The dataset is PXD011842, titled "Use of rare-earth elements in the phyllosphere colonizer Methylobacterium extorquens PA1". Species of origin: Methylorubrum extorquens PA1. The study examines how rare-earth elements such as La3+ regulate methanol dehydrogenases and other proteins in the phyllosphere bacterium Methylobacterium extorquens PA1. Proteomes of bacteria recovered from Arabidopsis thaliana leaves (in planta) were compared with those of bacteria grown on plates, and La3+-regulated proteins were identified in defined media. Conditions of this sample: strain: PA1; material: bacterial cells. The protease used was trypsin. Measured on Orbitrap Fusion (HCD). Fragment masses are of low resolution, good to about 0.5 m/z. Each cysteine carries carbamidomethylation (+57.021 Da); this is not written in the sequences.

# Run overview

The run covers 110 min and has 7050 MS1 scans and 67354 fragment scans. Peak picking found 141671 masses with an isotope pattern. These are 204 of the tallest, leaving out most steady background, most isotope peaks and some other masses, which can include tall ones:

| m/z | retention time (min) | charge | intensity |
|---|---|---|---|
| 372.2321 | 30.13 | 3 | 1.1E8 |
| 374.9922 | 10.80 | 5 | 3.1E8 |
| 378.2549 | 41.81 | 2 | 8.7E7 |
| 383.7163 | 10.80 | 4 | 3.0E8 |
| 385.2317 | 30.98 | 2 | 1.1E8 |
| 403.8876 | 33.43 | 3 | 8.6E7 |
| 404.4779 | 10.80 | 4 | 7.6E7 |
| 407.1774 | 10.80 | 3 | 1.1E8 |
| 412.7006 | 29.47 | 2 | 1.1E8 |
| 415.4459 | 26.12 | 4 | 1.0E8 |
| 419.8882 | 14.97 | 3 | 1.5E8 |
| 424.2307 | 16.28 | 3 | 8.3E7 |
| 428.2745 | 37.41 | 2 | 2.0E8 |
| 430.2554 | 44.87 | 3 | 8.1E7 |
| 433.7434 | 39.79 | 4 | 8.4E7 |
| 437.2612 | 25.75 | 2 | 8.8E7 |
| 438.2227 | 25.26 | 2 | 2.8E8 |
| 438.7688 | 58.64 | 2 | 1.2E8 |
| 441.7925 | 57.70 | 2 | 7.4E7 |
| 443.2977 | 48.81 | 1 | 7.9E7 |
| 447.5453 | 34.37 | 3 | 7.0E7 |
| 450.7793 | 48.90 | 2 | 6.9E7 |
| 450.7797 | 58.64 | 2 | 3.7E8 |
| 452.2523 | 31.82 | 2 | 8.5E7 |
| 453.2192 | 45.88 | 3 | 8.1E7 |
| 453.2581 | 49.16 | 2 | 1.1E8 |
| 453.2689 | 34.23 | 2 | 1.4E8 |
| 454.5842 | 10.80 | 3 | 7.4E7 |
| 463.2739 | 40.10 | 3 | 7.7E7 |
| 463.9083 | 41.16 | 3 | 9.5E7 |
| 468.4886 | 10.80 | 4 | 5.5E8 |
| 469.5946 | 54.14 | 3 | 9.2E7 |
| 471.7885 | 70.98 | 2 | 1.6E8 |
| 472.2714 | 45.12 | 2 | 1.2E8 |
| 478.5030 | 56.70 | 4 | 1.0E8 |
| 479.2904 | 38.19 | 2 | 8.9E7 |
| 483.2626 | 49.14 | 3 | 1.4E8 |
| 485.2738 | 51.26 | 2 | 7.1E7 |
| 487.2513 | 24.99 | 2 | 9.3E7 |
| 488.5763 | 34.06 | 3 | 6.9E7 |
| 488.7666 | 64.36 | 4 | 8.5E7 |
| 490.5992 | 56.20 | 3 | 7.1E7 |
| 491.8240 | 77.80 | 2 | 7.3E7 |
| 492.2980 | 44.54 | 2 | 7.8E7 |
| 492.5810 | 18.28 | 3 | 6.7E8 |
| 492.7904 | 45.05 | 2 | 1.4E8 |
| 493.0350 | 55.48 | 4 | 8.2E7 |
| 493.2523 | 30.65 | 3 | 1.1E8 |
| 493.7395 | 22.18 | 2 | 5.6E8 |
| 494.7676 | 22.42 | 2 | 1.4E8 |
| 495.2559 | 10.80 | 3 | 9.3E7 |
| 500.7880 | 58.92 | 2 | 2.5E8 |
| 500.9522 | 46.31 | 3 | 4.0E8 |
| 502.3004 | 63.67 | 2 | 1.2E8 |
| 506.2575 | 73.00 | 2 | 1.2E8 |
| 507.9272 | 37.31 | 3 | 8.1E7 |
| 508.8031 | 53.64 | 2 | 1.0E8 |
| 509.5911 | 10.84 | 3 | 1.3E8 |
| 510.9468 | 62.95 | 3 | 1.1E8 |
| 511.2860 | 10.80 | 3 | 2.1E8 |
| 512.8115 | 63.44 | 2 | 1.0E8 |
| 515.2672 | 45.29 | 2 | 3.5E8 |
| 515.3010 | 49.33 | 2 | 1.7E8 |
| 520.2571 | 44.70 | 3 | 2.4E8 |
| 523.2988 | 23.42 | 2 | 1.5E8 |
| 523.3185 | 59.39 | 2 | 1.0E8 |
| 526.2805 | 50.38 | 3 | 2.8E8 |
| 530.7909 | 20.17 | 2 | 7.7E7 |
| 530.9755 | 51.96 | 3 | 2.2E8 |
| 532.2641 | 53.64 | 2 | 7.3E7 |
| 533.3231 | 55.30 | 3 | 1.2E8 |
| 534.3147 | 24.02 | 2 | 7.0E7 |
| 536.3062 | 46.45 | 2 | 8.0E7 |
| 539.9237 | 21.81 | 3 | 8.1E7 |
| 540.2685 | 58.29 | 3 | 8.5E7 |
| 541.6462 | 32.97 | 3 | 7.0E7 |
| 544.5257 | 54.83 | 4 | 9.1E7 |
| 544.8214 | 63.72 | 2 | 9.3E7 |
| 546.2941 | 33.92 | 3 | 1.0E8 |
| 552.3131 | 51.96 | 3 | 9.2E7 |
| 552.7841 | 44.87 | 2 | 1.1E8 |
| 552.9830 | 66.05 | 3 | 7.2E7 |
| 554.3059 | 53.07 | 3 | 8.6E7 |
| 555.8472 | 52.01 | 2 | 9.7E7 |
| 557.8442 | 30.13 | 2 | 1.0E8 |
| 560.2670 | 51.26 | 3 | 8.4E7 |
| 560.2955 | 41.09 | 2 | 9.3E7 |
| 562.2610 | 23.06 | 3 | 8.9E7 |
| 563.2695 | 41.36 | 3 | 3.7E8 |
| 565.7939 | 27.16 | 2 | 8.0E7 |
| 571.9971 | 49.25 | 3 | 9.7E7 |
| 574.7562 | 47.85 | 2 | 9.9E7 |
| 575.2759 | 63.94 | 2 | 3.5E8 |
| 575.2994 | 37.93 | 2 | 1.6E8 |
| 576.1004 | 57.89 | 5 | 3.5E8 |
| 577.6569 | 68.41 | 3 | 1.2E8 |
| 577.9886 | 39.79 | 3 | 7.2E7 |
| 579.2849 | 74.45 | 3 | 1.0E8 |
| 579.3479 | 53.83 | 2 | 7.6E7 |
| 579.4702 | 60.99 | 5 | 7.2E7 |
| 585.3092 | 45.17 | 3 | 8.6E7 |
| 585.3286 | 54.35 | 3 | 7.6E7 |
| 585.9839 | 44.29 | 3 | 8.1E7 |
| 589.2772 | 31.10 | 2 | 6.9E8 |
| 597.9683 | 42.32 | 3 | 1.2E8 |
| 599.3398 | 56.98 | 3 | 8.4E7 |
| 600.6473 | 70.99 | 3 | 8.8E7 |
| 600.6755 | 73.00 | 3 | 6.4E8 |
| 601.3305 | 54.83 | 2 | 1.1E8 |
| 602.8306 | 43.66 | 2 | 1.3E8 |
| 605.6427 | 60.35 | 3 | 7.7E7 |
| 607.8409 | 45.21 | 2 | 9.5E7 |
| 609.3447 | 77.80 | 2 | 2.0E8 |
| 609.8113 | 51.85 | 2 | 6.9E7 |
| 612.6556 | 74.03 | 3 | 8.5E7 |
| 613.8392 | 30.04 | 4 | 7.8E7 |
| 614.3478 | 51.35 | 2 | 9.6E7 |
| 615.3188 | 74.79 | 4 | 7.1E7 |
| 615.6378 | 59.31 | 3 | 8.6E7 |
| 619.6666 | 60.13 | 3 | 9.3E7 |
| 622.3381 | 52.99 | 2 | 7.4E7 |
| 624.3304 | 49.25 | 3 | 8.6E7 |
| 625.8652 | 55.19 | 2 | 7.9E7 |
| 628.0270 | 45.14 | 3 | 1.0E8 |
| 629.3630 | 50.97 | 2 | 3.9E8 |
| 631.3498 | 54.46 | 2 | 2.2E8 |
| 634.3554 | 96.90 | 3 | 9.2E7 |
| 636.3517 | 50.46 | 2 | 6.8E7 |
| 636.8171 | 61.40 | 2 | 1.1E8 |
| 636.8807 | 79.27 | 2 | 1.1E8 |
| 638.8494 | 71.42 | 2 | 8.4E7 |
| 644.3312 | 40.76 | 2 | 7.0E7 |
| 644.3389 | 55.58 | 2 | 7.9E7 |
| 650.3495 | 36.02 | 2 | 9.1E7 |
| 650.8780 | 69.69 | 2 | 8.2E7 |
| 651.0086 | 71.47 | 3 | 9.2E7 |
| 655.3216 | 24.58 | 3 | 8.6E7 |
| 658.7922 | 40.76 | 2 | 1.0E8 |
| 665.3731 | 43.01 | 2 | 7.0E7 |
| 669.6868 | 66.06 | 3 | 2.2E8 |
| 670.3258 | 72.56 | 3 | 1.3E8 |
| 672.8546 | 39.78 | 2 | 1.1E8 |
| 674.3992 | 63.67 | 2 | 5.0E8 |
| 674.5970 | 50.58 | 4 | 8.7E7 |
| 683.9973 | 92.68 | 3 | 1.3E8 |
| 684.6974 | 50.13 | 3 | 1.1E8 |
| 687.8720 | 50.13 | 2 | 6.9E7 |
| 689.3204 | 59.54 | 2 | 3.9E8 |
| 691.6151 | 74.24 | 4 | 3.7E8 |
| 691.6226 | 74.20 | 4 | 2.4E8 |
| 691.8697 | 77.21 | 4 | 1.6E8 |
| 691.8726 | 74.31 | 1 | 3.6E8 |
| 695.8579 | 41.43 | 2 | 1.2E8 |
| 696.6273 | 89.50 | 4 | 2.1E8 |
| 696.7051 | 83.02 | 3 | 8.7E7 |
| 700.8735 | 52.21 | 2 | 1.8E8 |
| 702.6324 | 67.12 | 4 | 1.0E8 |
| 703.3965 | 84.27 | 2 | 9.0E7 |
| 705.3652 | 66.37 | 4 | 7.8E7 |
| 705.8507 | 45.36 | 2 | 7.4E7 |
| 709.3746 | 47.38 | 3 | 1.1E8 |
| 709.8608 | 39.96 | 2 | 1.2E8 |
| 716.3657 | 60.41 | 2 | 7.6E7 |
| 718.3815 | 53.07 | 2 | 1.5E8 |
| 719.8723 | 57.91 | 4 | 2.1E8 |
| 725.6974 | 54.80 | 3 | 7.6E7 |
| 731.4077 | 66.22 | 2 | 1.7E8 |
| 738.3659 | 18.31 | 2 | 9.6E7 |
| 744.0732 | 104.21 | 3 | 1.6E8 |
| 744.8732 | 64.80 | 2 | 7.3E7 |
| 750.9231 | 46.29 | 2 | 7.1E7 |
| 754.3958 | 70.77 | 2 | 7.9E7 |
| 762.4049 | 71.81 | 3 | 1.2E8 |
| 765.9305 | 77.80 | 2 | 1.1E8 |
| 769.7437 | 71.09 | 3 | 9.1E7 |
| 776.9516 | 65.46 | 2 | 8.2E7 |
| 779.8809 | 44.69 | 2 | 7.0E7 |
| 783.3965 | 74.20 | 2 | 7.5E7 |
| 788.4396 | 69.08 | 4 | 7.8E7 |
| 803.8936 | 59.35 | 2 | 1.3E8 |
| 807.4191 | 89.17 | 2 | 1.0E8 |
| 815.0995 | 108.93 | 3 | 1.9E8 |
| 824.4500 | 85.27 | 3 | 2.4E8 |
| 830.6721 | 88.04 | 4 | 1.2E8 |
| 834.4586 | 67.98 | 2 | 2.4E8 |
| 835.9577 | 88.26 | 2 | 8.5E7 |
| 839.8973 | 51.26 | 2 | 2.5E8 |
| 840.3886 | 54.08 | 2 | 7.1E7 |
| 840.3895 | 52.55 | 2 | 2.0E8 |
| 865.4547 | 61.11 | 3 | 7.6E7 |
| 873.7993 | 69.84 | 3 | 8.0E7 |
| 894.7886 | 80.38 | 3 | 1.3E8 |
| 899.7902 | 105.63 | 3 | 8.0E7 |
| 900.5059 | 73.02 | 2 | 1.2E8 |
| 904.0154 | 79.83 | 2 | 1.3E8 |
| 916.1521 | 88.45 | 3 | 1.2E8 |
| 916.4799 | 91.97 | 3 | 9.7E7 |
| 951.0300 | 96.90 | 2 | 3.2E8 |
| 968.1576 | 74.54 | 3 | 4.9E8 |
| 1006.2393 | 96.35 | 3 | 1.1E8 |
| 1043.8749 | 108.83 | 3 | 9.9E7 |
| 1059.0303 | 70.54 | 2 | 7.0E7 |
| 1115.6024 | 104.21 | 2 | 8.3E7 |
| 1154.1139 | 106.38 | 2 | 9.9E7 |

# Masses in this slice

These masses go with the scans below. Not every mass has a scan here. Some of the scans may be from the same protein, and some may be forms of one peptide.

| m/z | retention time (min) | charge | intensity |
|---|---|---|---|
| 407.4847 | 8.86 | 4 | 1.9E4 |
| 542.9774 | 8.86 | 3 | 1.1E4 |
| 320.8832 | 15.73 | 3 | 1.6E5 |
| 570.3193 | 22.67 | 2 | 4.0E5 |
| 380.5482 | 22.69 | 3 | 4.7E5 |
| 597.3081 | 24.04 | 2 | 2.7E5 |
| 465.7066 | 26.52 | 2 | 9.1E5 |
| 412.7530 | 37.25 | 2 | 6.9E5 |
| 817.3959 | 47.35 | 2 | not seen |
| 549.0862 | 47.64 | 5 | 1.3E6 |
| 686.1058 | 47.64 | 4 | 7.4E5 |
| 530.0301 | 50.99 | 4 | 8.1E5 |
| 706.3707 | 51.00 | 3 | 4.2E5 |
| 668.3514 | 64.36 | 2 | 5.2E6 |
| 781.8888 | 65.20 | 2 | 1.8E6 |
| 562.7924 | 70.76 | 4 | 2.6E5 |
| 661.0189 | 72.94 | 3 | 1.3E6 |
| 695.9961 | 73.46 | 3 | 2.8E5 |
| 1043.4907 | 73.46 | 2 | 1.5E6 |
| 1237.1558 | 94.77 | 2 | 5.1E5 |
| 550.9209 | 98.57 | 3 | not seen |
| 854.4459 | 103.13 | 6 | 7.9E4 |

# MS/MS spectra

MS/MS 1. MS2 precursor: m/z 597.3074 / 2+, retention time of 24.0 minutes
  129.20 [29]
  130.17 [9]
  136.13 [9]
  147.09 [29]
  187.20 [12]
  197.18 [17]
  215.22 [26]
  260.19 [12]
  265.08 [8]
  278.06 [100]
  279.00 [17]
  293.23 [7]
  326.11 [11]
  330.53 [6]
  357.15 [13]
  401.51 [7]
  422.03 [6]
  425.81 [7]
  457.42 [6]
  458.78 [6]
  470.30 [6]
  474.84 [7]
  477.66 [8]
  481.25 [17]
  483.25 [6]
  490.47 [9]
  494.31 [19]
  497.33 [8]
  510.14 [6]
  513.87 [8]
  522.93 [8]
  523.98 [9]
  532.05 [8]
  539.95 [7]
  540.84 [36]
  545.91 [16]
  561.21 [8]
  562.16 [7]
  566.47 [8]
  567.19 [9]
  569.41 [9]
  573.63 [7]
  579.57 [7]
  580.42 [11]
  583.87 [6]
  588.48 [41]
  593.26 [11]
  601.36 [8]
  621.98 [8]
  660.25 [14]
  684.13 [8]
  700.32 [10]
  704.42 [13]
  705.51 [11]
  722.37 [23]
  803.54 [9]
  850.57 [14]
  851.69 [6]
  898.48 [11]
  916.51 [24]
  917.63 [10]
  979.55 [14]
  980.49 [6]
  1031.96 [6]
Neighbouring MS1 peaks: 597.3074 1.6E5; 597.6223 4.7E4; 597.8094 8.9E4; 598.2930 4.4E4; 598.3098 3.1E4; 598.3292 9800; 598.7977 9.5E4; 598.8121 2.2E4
Best match: LTEKEVTDMK (confidence 99%)
Protein: Ubiquinol-cytochrome c reductase iron-sulfur subunit (petA, A0A1S1PAB1, Methylorubrum extorquens)
Interpreted peaks:
147.09 → y1
278.06 → y2
494.31 → y4
593.26 → y5
722.37 → y6
850.57 → y7
425.81 → y7(2+)
979.55 → y8
490.47 → y8(2+)
540.84 → y9(2+)
215.22 → b2
601.36 → b5
700.32 → b6
916.51 → b8
458.78 → b8(2+)
129.20 → y1-18
260.19 → y2-18
197.18 → b2-18
326.11 → b3-18
898.48 → b8-18
187.20 → a2
588.48 → p-18(2+)
851.69 → y7+i
917.63 → b8+i
980.49 → y8+i

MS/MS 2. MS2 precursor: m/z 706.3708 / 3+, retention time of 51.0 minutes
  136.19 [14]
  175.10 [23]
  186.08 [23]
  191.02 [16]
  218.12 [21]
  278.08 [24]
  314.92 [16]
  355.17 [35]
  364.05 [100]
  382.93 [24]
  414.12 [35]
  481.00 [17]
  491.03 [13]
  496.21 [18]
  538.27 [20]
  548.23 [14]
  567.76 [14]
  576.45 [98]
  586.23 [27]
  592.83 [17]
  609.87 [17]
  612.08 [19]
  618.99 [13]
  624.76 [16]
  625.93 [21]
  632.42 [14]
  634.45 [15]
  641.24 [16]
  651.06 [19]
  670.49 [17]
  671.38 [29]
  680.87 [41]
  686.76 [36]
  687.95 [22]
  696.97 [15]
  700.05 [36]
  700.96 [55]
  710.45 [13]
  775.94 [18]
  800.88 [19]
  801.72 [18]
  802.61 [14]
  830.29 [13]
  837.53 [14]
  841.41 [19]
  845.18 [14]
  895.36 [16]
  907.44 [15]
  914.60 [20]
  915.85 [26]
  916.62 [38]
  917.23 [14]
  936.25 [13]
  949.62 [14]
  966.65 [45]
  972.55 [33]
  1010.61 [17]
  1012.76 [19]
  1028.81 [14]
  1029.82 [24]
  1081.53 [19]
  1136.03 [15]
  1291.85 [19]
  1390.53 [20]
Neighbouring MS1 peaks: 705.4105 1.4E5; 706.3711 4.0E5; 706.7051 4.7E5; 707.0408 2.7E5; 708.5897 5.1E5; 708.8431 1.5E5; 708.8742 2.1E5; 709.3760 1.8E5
Best match: RLERGDVPLDESVAIYER (confidence 99%)
Protein: Exodeoxyribonuclease 7 small subunit (xseB, B7KQR0, Methylorubrum extorquens)
Interpreted peaks:
175.10 → y1
837.53 → y7
966.65 → y8
1081.53 → y9
1390.53 → y12
278.08 → b4(2+)
364.05 → b6(2+)
414.12 → b7(2+)
576.45 → b10(2+)
641.24 → b11(2+)
907.44 → b16(2+)
538.27 → b4-17
136.19 → immonium Y

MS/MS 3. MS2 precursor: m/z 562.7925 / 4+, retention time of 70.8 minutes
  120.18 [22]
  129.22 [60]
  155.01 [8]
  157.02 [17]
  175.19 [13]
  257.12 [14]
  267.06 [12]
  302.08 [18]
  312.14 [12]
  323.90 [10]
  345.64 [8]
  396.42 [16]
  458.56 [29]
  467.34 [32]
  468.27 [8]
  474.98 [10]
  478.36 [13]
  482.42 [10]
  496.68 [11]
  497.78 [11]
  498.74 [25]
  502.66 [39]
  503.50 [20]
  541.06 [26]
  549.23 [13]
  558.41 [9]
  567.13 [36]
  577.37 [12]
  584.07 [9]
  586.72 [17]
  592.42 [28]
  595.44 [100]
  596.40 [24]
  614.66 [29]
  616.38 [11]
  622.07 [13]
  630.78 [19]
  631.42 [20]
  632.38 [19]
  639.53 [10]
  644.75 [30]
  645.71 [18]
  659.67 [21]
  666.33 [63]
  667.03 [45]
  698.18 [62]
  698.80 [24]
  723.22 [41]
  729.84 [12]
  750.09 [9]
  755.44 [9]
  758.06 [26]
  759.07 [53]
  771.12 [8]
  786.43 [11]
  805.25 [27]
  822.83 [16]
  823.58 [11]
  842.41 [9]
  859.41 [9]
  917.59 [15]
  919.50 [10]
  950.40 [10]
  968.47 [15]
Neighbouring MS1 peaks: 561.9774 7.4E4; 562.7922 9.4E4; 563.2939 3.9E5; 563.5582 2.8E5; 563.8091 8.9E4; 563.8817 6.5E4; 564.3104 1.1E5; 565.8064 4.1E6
Best match: GVDDAFKAIAAGQAPFVSRGDR (confidence 99%)
Protein: Molybdate or tungstate transport (modB, A0A2N9AQE1, Methylorubrum extorquens)
Interpreted peaks:
175.19 → y1
467.34 → y8(2+)
567.13 → y10(2+)
595.44 → y11(2+)
630.78 → y12(2+)
666.33 → y13(2+)
723.22 → y14(2+)
822.83 → y16(2+)
917.59 → b9
786.43 → b8-18
129.22 → a2
157.02 → b2 or y1-18
698.18 → y20(3+) or b15-18(2+)
120.18 → immonium F

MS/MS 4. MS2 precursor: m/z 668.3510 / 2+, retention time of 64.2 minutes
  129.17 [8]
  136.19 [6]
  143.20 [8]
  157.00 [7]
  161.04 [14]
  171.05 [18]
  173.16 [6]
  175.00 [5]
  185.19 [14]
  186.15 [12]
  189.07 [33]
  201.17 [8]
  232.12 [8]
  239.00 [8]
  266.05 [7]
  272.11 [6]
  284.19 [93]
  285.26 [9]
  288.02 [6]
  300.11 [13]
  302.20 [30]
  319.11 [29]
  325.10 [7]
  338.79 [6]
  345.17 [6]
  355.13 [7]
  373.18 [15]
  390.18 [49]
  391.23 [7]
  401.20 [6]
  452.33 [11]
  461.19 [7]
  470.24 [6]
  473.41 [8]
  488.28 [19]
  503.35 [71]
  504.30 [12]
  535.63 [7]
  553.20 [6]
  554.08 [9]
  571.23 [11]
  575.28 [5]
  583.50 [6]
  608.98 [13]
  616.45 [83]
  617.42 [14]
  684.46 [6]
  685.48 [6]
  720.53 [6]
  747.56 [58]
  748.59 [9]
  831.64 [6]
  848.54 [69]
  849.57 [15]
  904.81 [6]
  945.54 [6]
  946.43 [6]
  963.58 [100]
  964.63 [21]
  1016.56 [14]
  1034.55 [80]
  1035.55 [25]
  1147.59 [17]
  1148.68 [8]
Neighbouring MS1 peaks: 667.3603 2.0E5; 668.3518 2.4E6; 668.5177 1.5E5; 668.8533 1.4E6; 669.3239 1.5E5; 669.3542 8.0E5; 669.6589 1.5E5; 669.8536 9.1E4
Best match: TSLADTMIIASGR (confidence 99%)
Protein: Ribosomal silencing factor RsfS (rsfS, A0AAX3WRM9, Methylorubrum extorquens)
Interpreted peaks:
232.12 → y2
319.11 → y3
390.18 → y4
503.35 → y5
616.45 → y6
747.56 → y7
848.54 → y8
963.58 → y9
1034.55 → y10
1147.59 → y11
189.07 → b2
302.20 → b3
488.28 → b5
945.54 → y9-18
473.41 → y9-18(2+)
1016.56 → y10-18
608.98 → y12-18(2+)
171.05 → b2-18
284.19 → b3-18
355.13 → b4-18
470.24 → b5-18
571.23 → b6-18
161.04 → a2
345.17 → a4
373.18 → b4 or y4-17
391.23 → y4+i
504.30 → y5+i
617.42 → y6+i
748.59 → y7+i
849.57 → y8+i
964.63 → y9+i
1035.55 → y10+i
1148.68 → y11+i

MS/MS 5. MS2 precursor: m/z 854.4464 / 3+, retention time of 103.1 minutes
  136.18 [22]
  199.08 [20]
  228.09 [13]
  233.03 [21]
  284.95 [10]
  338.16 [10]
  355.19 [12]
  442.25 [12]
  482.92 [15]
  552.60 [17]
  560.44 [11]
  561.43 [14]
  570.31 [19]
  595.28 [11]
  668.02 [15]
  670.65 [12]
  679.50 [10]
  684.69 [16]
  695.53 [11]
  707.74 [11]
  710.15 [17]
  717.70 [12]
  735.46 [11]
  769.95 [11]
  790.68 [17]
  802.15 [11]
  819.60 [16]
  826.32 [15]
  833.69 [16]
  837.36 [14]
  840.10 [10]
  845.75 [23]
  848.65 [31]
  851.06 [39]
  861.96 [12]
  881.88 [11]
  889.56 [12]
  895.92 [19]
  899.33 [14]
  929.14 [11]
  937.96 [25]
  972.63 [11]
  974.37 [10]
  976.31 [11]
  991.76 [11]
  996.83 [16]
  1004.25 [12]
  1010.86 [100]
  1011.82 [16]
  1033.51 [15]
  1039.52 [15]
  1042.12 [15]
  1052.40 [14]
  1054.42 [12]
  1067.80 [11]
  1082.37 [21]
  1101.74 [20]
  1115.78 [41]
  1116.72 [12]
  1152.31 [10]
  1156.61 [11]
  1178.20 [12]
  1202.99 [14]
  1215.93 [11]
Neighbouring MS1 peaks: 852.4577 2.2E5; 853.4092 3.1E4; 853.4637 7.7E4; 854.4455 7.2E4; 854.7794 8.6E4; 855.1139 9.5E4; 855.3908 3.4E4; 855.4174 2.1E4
Best match: no reliable match

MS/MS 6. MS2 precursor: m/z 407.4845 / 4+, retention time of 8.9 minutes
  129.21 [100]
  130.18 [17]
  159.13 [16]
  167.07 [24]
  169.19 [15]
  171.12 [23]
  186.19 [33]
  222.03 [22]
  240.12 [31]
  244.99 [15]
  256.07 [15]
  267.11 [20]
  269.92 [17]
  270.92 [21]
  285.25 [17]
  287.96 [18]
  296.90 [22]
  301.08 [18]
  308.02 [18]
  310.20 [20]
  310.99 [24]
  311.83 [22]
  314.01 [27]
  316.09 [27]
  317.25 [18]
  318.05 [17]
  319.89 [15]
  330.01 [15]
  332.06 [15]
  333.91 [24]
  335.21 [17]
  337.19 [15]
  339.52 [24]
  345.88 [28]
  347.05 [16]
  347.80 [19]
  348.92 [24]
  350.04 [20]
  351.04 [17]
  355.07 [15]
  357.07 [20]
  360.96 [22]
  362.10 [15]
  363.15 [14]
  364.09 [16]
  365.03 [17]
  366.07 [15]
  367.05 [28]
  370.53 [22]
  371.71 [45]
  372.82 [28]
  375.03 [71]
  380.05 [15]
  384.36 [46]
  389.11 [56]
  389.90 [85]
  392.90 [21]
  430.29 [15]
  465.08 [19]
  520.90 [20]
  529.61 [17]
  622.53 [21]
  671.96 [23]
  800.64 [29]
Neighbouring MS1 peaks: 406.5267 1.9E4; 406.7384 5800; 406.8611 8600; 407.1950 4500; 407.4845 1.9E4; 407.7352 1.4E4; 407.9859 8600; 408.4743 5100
Best match: GKVVSVEKGSTTAHVK (confidence 95%)
Protein: Molybdenum-pterin binding protein (BK022_02845, A0A1S1PBG1, Methylorubrum extorquens)
Interpreted peaks:
800.64 → y8
465.08 → y9(2+)
529.61 → y10(2+)
622.53 → y12(2+)
671.96 → y13(2+)
186.19 → b2
285.25 → b3
384.36 → b4
129.21 → y1-18
169.19 → b2-17

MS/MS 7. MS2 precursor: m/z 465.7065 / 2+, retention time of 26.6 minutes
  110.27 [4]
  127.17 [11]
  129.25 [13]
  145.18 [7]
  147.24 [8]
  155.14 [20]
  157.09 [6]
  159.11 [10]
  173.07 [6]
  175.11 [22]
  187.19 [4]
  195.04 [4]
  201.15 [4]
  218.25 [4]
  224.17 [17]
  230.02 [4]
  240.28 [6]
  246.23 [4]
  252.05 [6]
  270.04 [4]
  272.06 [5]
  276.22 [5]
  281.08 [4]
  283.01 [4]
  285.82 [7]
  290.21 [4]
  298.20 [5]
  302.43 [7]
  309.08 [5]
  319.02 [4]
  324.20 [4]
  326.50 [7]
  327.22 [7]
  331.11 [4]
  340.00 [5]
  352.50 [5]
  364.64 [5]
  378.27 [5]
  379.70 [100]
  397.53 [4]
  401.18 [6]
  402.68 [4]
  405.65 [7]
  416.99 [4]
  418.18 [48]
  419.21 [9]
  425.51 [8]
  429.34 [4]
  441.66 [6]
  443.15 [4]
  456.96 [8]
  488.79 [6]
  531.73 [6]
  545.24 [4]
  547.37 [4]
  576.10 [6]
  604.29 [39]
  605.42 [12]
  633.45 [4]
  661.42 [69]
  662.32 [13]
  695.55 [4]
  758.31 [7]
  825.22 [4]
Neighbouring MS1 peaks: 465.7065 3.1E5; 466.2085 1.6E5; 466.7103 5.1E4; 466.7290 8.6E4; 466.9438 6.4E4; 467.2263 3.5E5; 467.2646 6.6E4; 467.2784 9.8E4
Best match: DGPGWQDR (confidence 99%)
Protein: BrnA antitoxin of type II toxin-antitoxin system (TK0001_1921, A0A2N9AML8, Methylorubrum extorquens)
Interpreted peaks:
175.11 → y1
290.21 → y2
418.18 → y3
604.29 → y4
661.42 → y5
758.31 → y6
379.70 → y6(2+)
173.07 → b2
270.04 → b3
327.22 → b4
157.09 → y1-18
401.18 → y3-17
155.14 → b2-18
252.05 → b3-18
309.08 → b4-18
159.11 → immonium W
419.21 → y3+i
605.42 → y4+i
662.32 → y5+i

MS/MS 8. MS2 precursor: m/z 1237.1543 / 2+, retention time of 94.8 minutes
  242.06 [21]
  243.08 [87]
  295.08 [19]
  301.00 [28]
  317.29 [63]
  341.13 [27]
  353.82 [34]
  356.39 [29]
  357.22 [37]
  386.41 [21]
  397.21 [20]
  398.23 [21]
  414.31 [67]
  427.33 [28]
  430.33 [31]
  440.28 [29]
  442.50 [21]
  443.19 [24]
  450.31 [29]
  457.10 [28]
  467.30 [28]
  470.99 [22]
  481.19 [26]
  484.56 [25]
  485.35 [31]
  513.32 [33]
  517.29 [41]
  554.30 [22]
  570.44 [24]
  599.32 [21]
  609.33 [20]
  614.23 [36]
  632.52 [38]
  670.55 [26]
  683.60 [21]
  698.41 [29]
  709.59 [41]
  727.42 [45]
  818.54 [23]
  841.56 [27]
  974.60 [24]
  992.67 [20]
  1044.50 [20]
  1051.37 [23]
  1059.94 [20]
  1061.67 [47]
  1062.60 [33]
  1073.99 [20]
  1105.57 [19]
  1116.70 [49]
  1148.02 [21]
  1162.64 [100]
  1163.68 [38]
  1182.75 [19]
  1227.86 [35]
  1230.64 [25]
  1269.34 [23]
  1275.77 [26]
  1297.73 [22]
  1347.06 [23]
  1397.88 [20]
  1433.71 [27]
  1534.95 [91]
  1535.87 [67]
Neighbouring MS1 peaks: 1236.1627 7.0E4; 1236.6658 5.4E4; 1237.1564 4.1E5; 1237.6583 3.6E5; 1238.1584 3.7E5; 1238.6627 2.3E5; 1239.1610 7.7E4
Best match: IEIAN[+0.9840]GQIVTSAITNESVDSLGLK (confidence 90%)
Protein: Molybdenum-pterin binding protein (BK022_02845, A0A1S1PBG1, Methylorubrum extorquens)
Interpreted peaks:
317.29 → y3
430.33 → y4
517.29 → y5
632.52 → y6
818.54 → y8
1061.67 → y10
1162.64 → y11
1275.77 → y12
1433.71 → y14
1534.95 → y15
1059.94 → y21(2+)
243.08 → b2
356.39 → b3
427.33 → b4
599.32 → b6
727.42 → b7
1044.50 → y10-17
1227.86 → p-18(2+)
1062.60 → y10+i
1163.68 → y11+i
1535.87 → y15+i

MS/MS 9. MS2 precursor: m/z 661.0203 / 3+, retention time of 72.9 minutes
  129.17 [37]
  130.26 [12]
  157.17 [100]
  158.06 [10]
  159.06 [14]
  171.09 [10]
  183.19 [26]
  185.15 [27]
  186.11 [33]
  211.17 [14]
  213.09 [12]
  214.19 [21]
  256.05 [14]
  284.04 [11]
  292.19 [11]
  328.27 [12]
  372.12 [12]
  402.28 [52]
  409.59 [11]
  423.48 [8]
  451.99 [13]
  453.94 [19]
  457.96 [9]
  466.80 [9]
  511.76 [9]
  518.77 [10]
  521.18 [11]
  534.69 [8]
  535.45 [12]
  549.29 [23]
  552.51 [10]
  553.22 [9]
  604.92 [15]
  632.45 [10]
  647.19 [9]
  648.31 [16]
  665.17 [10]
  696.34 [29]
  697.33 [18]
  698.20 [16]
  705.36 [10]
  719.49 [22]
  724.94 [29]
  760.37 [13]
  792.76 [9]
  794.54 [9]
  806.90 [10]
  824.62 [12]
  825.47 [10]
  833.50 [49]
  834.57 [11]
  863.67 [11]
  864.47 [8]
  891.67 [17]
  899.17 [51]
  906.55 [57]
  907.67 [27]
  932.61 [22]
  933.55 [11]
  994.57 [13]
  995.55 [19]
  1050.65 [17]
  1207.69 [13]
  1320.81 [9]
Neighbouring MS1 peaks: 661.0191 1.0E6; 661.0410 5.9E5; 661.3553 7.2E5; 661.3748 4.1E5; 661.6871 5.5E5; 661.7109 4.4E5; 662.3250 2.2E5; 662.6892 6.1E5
Best match: AIADYKINGEPLFFPSAK (confidence 90%)
Protein: Molybdate or tungstate transport (modB, A0A2N9AQE1, Methylorubrum extorquens)
Interpreted peaks:
402.28 → y4
549.29 → y5
696.34 → y6
906.55 → y8
453.94 → y8(2+)
518.77 → y9(2+)
863.67 → y15(2+)
899.17 → y16(2+)
185.15 → b2
256.05 → b3
186.11 → b4(2+)
129.17 → y1-18
157.17 → a2
907.67 → y8+i

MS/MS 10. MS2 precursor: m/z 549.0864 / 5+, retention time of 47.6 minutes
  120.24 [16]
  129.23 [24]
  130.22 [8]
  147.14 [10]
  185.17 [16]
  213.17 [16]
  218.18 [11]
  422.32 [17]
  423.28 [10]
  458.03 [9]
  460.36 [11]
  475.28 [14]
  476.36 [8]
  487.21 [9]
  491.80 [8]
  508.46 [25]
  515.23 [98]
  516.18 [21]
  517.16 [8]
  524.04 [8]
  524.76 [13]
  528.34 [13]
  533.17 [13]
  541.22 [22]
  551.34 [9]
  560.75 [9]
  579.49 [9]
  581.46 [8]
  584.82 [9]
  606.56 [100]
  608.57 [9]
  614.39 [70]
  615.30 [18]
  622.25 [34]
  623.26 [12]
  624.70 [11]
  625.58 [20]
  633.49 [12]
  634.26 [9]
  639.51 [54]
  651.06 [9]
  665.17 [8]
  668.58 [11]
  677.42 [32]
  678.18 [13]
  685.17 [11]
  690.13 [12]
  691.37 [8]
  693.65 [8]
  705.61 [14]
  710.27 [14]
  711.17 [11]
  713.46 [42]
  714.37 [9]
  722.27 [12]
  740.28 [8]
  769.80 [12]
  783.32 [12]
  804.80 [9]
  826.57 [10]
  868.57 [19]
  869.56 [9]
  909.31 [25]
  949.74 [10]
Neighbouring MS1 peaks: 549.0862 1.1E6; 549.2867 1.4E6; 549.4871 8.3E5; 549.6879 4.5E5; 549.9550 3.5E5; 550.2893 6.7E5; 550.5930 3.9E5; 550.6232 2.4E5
Best match: RGDADVVLVHDRPAEDKFVAEGFAK (confidence 99%)
Protein: Molybdate or tungstate transport (modB, A0A2N9AQE1, Methylorubrum extorquens)
Interpreted peaks:
147.14 → y1
218.18 → y2
422.32 → y4
551.34 → y5
622.25 → y6
868.57 → y8
783.32 → y14(2+)
909.31 → y16(2+)
606.56 → y16(3+)
639.51 → y17(3+)
677.42 → y18(3+)
515.23 → b5
614.39 → b6
713.46 → b7
826.57 → b8
129.23 → a1
120.24 → immonium F
516.18 → b5+i
615.30 → b6+i
623.26 → y6+i
714.37 → b7+i
869.56 → y8+i

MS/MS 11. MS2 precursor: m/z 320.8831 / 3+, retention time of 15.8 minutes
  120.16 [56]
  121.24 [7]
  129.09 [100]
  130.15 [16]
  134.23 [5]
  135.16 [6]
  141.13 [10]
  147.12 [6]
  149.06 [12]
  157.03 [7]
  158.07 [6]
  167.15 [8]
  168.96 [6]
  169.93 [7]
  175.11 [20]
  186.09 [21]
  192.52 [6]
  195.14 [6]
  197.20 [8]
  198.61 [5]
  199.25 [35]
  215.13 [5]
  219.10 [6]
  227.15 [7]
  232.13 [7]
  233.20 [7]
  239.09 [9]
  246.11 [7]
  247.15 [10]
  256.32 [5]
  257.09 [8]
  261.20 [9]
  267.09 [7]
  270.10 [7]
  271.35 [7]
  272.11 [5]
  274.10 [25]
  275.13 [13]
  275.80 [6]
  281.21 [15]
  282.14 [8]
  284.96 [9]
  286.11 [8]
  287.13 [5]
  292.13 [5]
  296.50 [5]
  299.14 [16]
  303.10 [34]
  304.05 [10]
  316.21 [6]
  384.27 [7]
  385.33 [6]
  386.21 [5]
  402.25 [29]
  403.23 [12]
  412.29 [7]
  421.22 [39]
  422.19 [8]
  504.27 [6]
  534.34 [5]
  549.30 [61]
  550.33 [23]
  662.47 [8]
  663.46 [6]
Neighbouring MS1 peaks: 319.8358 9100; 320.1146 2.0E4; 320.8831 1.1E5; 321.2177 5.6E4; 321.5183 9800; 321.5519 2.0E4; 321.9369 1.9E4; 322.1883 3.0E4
Best match: GKLIFVRK (confidence 99%)
Protein: Ubiquinol-cytochrome c reductase iron-sulfur subunit (petA, A0A1S1PAB1, Methylorubrum extorquens)
Interpreted peaks:
147.12 → y1
303.10 → y2
402.25 → y3
549.30 → y4
662.47 → y5
186.09 → b2
299.14 → b3
412.29 → b4
129.09 → y1-18
281.21 → b3-18
120.16 → immonium F
550.33 → y4+i

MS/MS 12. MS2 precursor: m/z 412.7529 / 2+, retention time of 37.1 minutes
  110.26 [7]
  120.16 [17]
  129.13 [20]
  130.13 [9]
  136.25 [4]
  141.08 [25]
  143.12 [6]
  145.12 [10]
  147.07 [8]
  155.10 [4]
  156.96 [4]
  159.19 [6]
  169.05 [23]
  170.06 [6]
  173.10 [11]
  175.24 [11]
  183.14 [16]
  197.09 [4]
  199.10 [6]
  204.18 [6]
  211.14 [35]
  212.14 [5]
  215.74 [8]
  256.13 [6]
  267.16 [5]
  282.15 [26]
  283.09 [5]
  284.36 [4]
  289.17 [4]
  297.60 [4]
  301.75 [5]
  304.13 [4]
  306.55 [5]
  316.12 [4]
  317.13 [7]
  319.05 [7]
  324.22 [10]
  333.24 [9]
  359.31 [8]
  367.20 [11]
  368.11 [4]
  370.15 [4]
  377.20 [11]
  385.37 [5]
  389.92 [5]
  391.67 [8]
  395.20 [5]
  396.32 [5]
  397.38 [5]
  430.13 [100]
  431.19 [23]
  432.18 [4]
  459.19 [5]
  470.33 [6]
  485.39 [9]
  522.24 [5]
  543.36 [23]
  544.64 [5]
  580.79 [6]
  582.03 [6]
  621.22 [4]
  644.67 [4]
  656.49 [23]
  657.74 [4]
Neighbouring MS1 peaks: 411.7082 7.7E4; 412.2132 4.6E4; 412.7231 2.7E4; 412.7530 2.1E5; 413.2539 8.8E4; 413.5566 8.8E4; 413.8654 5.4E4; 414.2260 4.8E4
Best match: APLIPGTR (confidence 99%)
Protein: BrnA antitoxin of type II toxin-antitoxin system (TK0001_1921, A0A2N9AML8, Methylorubrum extorquens)
Interpreted peaks:
175.24 → y1
333.24 → y3
430.13 → y4
215.74 → y4(2+)
543.36 → y5
656.49 → y6
169.05 → b2
282.15 → b3
395.20 → b4
141.08 → a2
377.20 → b4-18 or y7(2+)
431.19 → y4+i

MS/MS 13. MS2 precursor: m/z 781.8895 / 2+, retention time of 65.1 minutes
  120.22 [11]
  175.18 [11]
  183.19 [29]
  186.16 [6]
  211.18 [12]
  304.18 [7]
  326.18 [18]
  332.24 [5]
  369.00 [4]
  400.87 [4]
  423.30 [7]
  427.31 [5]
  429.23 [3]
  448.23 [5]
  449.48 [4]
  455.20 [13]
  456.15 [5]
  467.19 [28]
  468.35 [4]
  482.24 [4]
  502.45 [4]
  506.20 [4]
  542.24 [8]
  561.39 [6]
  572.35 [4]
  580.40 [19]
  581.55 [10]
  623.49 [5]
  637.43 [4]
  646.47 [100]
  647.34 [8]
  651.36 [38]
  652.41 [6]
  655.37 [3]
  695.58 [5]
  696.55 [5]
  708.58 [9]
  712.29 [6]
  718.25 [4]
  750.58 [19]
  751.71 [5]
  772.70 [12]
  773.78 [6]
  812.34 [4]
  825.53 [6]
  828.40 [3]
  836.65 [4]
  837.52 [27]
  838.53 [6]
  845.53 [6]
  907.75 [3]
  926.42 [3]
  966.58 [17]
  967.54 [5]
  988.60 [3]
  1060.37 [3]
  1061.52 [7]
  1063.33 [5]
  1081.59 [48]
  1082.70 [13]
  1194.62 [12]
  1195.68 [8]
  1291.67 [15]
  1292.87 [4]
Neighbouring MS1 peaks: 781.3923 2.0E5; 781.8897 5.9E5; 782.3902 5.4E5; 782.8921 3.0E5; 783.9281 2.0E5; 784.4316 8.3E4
Relative to scan 2, the neutral mass is about 554.33 Da lighter. Recurring here: scan 2's y1, y7, y8 and y9.
Best match: GDVPLDESVAIYER (confidence 99%)
Protein: Exodeoxyribonuclease 7 small subunit (xseB, B7KQR0, Methylorubrum extorquens)
Interpreted peaks:
175.18 → y1
304.18 → y2
467.19 → y3
580.40 → y4
651.36 → y5
750.58 → y6
837.52 → y7
966.58 → y8
1081.59 → y9
1194.62 → y10
1291.67 → y11
646.47 → y11(2+)
482.24 → b5
772.70 → p-18(2+)
468.35 → y3+i
652.41 → y5+i
751.71 → y6+i
838.53 → y7+i
967.54 → y8+i
1082.70 → y9+i
1195.68 → y10+i
1292.87 → y11+i

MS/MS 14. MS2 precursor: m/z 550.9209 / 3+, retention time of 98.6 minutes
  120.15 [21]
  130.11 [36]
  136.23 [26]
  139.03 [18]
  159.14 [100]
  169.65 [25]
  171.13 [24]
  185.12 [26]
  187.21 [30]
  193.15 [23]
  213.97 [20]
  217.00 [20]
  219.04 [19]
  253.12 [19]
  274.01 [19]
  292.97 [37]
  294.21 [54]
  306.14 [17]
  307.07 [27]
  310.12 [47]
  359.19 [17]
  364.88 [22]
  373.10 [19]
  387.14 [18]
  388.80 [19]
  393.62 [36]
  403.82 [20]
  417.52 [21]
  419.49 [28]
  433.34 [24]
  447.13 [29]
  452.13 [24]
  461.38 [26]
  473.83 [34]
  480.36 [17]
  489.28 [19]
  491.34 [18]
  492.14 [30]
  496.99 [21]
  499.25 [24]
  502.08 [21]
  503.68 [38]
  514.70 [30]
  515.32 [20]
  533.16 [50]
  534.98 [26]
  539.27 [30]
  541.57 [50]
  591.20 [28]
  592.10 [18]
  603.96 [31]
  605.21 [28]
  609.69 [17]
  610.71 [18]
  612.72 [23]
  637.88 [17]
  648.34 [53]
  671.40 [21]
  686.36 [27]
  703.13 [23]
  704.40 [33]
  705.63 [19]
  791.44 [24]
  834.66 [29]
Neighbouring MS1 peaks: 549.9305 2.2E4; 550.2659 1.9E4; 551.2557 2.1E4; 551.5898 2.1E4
Best match: TDLPM[+15.9949]MINATEGDAR (confidence 20%) or TDLPMM[+15.9949]INATEGDAR (confidence 10%) or something unlisted (confidence 70%)
Too few site-determining ions to place the modification firmly.
Protein: CmuB protein (cmuB, Q9X7G5, Methylorubrum extorquens), if the peptide is right
Interpreted peaks for the leading candidate:
648.34 → y6
417.52 → y8(2+)
473.83 → y9(2+)
539.27 → y10(2+)
612.72 → y11(2+)
217.00 → b2

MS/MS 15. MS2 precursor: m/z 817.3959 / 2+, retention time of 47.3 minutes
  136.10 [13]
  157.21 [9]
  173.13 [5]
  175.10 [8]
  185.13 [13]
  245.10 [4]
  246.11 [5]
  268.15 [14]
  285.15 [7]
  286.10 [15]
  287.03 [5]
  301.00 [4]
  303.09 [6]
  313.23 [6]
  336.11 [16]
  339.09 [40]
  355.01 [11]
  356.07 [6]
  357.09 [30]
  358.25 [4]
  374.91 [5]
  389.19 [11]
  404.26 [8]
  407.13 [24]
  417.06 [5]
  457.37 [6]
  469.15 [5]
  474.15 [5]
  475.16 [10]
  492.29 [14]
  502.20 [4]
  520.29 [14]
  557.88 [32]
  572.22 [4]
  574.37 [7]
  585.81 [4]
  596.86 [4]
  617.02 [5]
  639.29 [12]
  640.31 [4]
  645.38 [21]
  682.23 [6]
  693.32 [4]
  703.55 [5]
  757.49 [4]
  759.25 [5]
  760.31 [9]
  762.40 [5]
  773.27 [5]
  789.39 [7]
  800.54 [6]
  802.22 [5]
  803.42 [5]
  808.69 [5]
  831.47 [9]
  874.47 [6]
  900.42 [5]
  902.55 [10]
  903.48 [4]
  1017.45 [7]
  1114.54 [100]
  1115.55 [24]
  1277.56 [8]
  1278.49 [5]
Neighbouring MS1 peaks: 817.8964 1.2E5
Best match: AITAYPDAADAAAGEAR (confidence 99%)
Protein: Ferredoxin (KEC54_22520, A0AAX3WEL8, Methylorubrum extorquens)
Interpreted peaks:
175.10 → y1
246.11 → y2
574.37 → y6
645.38 → y7
760.31 → y8
831.47 → y9
902.55 → y10
1017.45 → y11
1114.54 → y12
557.88 → y12(2+)
1277.56 → y13
639.29 → y13(2+)
185.13 → b2
286.10 → b3
520.29 → b5
874.47 → b9
407.13 → y9-18(2+)
268.15 → b3-18
339.09 → b4-18
502.20 → b5-18
157.21 → a2
492.29 → a5
357.09 → b4 or y3-18
136.10 → immonium Y
903.48 → y10+i
1115.55 → y12+i
1278.49 → y13+i

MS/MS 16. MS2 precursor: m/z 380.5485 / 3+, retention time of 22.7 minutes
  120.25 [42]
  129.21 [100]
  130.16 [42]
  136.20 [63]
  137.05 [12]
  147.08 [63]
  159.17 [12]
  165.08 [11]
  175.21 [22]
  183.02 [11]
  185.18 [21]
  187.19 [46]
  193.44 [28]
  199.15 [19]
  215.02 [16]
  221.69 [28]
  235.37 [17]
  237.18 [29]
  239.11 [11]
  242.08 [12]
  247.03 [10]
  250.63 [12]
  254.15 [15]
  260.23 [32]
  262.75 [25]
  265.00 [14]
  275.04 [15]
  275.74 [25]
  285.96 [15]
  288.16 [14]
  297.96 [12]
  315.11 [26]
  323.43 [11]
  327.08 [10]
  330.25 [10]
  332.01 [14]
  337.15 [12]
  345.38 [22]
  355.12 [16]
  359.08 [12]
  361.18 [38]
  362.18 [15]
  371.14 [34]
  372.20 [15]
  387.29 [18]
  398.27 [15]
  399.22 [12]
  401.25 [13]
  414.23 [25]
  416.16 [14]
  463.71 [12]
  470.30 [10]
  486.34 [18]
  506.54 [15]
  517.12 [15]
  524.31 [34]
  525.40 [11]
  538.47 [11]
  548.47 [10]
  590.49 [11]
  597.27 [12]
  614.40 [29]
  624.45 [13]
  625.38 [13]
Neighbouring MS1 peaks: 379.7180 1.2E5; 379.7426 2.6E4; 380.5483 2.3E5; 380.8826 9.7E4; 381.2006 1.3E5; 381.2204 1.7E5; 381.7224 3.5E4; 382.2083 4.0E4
Best match: AKDVTTYTLK (confidence 99%)
Protein: Uncharacterized protein (KEC54_09970, A0AAX3WNN9, Methylorubrum extorquens)
Interpreted peaks:
147.08 → y1
260.23 → y2
361.18 → y3
524.31 → y4
315.11 → b3
414.23 → b4
136.20 → immonium Y
525.40 → y4+i

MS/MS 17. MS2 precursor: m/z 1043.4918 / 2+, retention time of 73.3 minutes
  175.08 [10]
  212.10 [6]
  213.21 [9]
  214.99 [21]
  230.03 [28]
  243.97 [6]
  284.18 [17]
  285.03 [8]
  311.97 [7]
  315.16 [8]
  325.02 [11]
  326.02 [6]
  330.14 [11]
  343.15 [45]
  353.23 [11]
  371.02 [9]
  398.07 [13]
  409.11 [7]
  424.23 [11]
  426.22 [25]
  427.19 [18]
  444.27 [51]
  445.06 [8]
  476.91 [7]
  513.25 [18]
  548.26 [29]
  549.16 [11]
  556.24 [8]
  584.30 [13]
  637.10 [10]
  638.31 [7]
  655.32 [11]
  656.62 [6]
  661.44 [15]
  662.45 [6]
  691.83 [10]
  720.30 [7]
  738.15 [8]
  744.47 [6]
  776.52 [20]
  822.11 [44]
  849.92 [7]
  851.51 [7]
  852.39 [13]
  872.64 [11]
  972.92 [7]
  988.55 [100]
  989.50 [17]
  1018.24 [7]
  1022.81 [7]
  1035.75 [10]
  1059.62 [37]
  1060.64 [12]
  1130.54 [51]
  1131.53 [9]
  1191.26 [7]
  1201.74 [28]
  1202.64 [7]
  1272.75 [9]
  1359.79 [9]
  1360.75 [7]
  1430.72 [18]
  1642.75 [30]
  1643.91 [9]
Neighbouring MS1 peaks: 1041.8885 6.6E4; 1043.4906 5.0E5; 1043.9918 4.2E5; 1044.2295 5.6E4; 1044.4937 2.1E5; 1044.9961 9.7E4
Best match: NDLTPDASAAAAPDDLPFER (confidence 99%)
Protein: Exodeoxyribonuclease 7 small subunit (xseB, B7KQR0, Methylorubrum extorquens)
Interpreted peaks:
175.08 → y1
548.26 → y4
661.44 → y5
776.52 → y6
988.55 → y8
1059.62 → y9
1130.54 → y10
1201.74 → y11
1272.75 → y12
637.10 → y12(2+)
1359.79 → y13
1430.72 → y14
1642.75 → y16
822.11 → y16(2+)
872.64 → y17(2+)
230.03 → b2
343.15 → b3
444.27 → b4
212.10 → b2-18
213.21 → b2-17
325.02 → b3-18
426.22 → b4-18
315.16 → a3
513.25 → a5
549.16 → y4+i
662.45 → y5+i
989.50 → y8+i
1060.64 → y9+i
1131.53 → y10+i
1202.64 → y11+i
1360.75 → y13+i
1643.91 → y16+i

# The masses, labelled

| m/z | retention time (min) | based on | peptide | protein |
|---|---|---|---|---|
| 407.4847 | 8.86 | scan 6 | GKVVSVEKGSTTAHVK | Molybdenum-pterin binding protein (A0A1S1PBG1) |
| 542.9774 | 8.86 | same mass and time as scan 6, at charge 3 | GKVVSVEKGSTTAHVK | Molybdenum-pterin binding protein (A0A1S1PBG1) |
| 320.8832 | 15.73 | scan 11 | GKLIFVRK | petA |
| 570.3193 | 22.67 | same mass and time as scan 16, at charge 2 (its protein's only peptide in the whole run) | AKDVTTYTLK | Uncharacterized protein (A0AAX3WNN9) (rests on one peptide) |
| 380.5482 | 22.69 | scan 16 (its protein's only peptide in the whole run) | AKDVTTYTLK | Uncharacterized protein (A0AAX3WNN9) (rests on one peptide) |
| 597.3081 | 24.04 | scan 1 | LTEKEVTDMK | petA |
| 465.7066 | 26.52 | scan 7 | DGPGWQDR | BrnA antitoxin of type II toxin-antitoxin system (A0A2N9AML8) |
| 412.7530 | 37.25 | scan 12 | APLIPGTR | BrnA antitoxin of type II toxin-antitoxin system (A0A2N9AML8) |
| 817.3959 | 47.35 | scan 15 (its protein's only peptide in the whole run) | AITAYPDAADAAAGEAR | Ferredoxin (A0AAX3WEL8) (rests on one peptide) |
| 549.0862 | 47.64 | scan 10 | RGDADVVLVHDRPAEDKFVAEGFAK | modB |
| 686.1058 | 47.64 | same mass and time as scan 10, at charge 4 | RGDADVVLVHDRPAEDKFVAEGFAK | modB |
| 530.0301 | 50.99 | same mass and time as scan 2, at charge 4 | RLERGDVPLDESVAIYER | xseB |
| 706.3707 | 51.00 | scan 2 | RLERGDVPLDESVAIYER | xseB |
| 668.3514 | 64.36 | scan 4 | TSLADTMIIASGR | rsfS |
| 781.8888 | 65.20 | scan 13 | GDVPLDESVAIYER | xseB |
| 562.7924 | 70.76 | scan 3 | GVDDAFKAIAAGQAPFVSRGDR | modB |
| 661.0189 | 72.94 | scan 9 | AIADYKINGEPLFFPSAK | modB |
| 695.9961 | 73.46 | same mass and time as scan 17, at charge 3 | NDLTPDASAAAAPDDLPFER | xseB |
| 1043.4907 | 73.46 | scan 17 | NDLTPDASAAAAPDDLPFER | xseB |
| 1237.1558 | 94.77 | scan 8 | IEIAN[+0.9840]GQIVTSAITNESVDSLGLK | Molybdenum-pterin binding protein (A0A1S1PBG1) |
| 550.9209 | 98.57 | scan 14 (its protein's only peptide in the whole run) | TDLPM[+15.9949]MINATEGDAR (only a guess) | cmuB, if the peptide is right (rests on one peptide) |
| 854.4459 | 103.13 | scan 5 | unlabelled | - |

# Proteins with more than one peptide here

- Scans 1 and 11: 2 peptides of Ubiquinol-cytochrome c reductase iron-sulfur subunit (petA, A0A1S1PAB1, Methylorubrum extorquens). These scans cover residues 69-86 of its 182 residues.
- Scans 2, 13 and 17: 3 peptides of Exodeoxyribonuclease 7 small subunit (xseB, B7KQR0, Methylorubrum extorquens). These scans cover residues 2-21 and 32-49 of its 88 residues.
- Scans 3, 9 and 10: 3 peptides of Molybdate or tungstate transport (modB, A0A2N9AQE1, Methylorubrum extorquens). These scans cover residues 75-99, 125-146 and 256-273 of its 275 residues.
- Scans 6 and 8: 2 peptides of Molybdenum-pterin binding protein (BK022_02845, A0A1S1PBG1, Methylorubrum extorquens). These scans cover residues 11-50 of its 69 residues.
- Scans 7 and 12: 2 peptides of BrnA antitoxin of type II toxin-antitoxin system (TK0001_1921, A0A2N9AML8, Methylorubrum extorquens). These scans cover residues 39-46 and 64-71 of its 82 residues.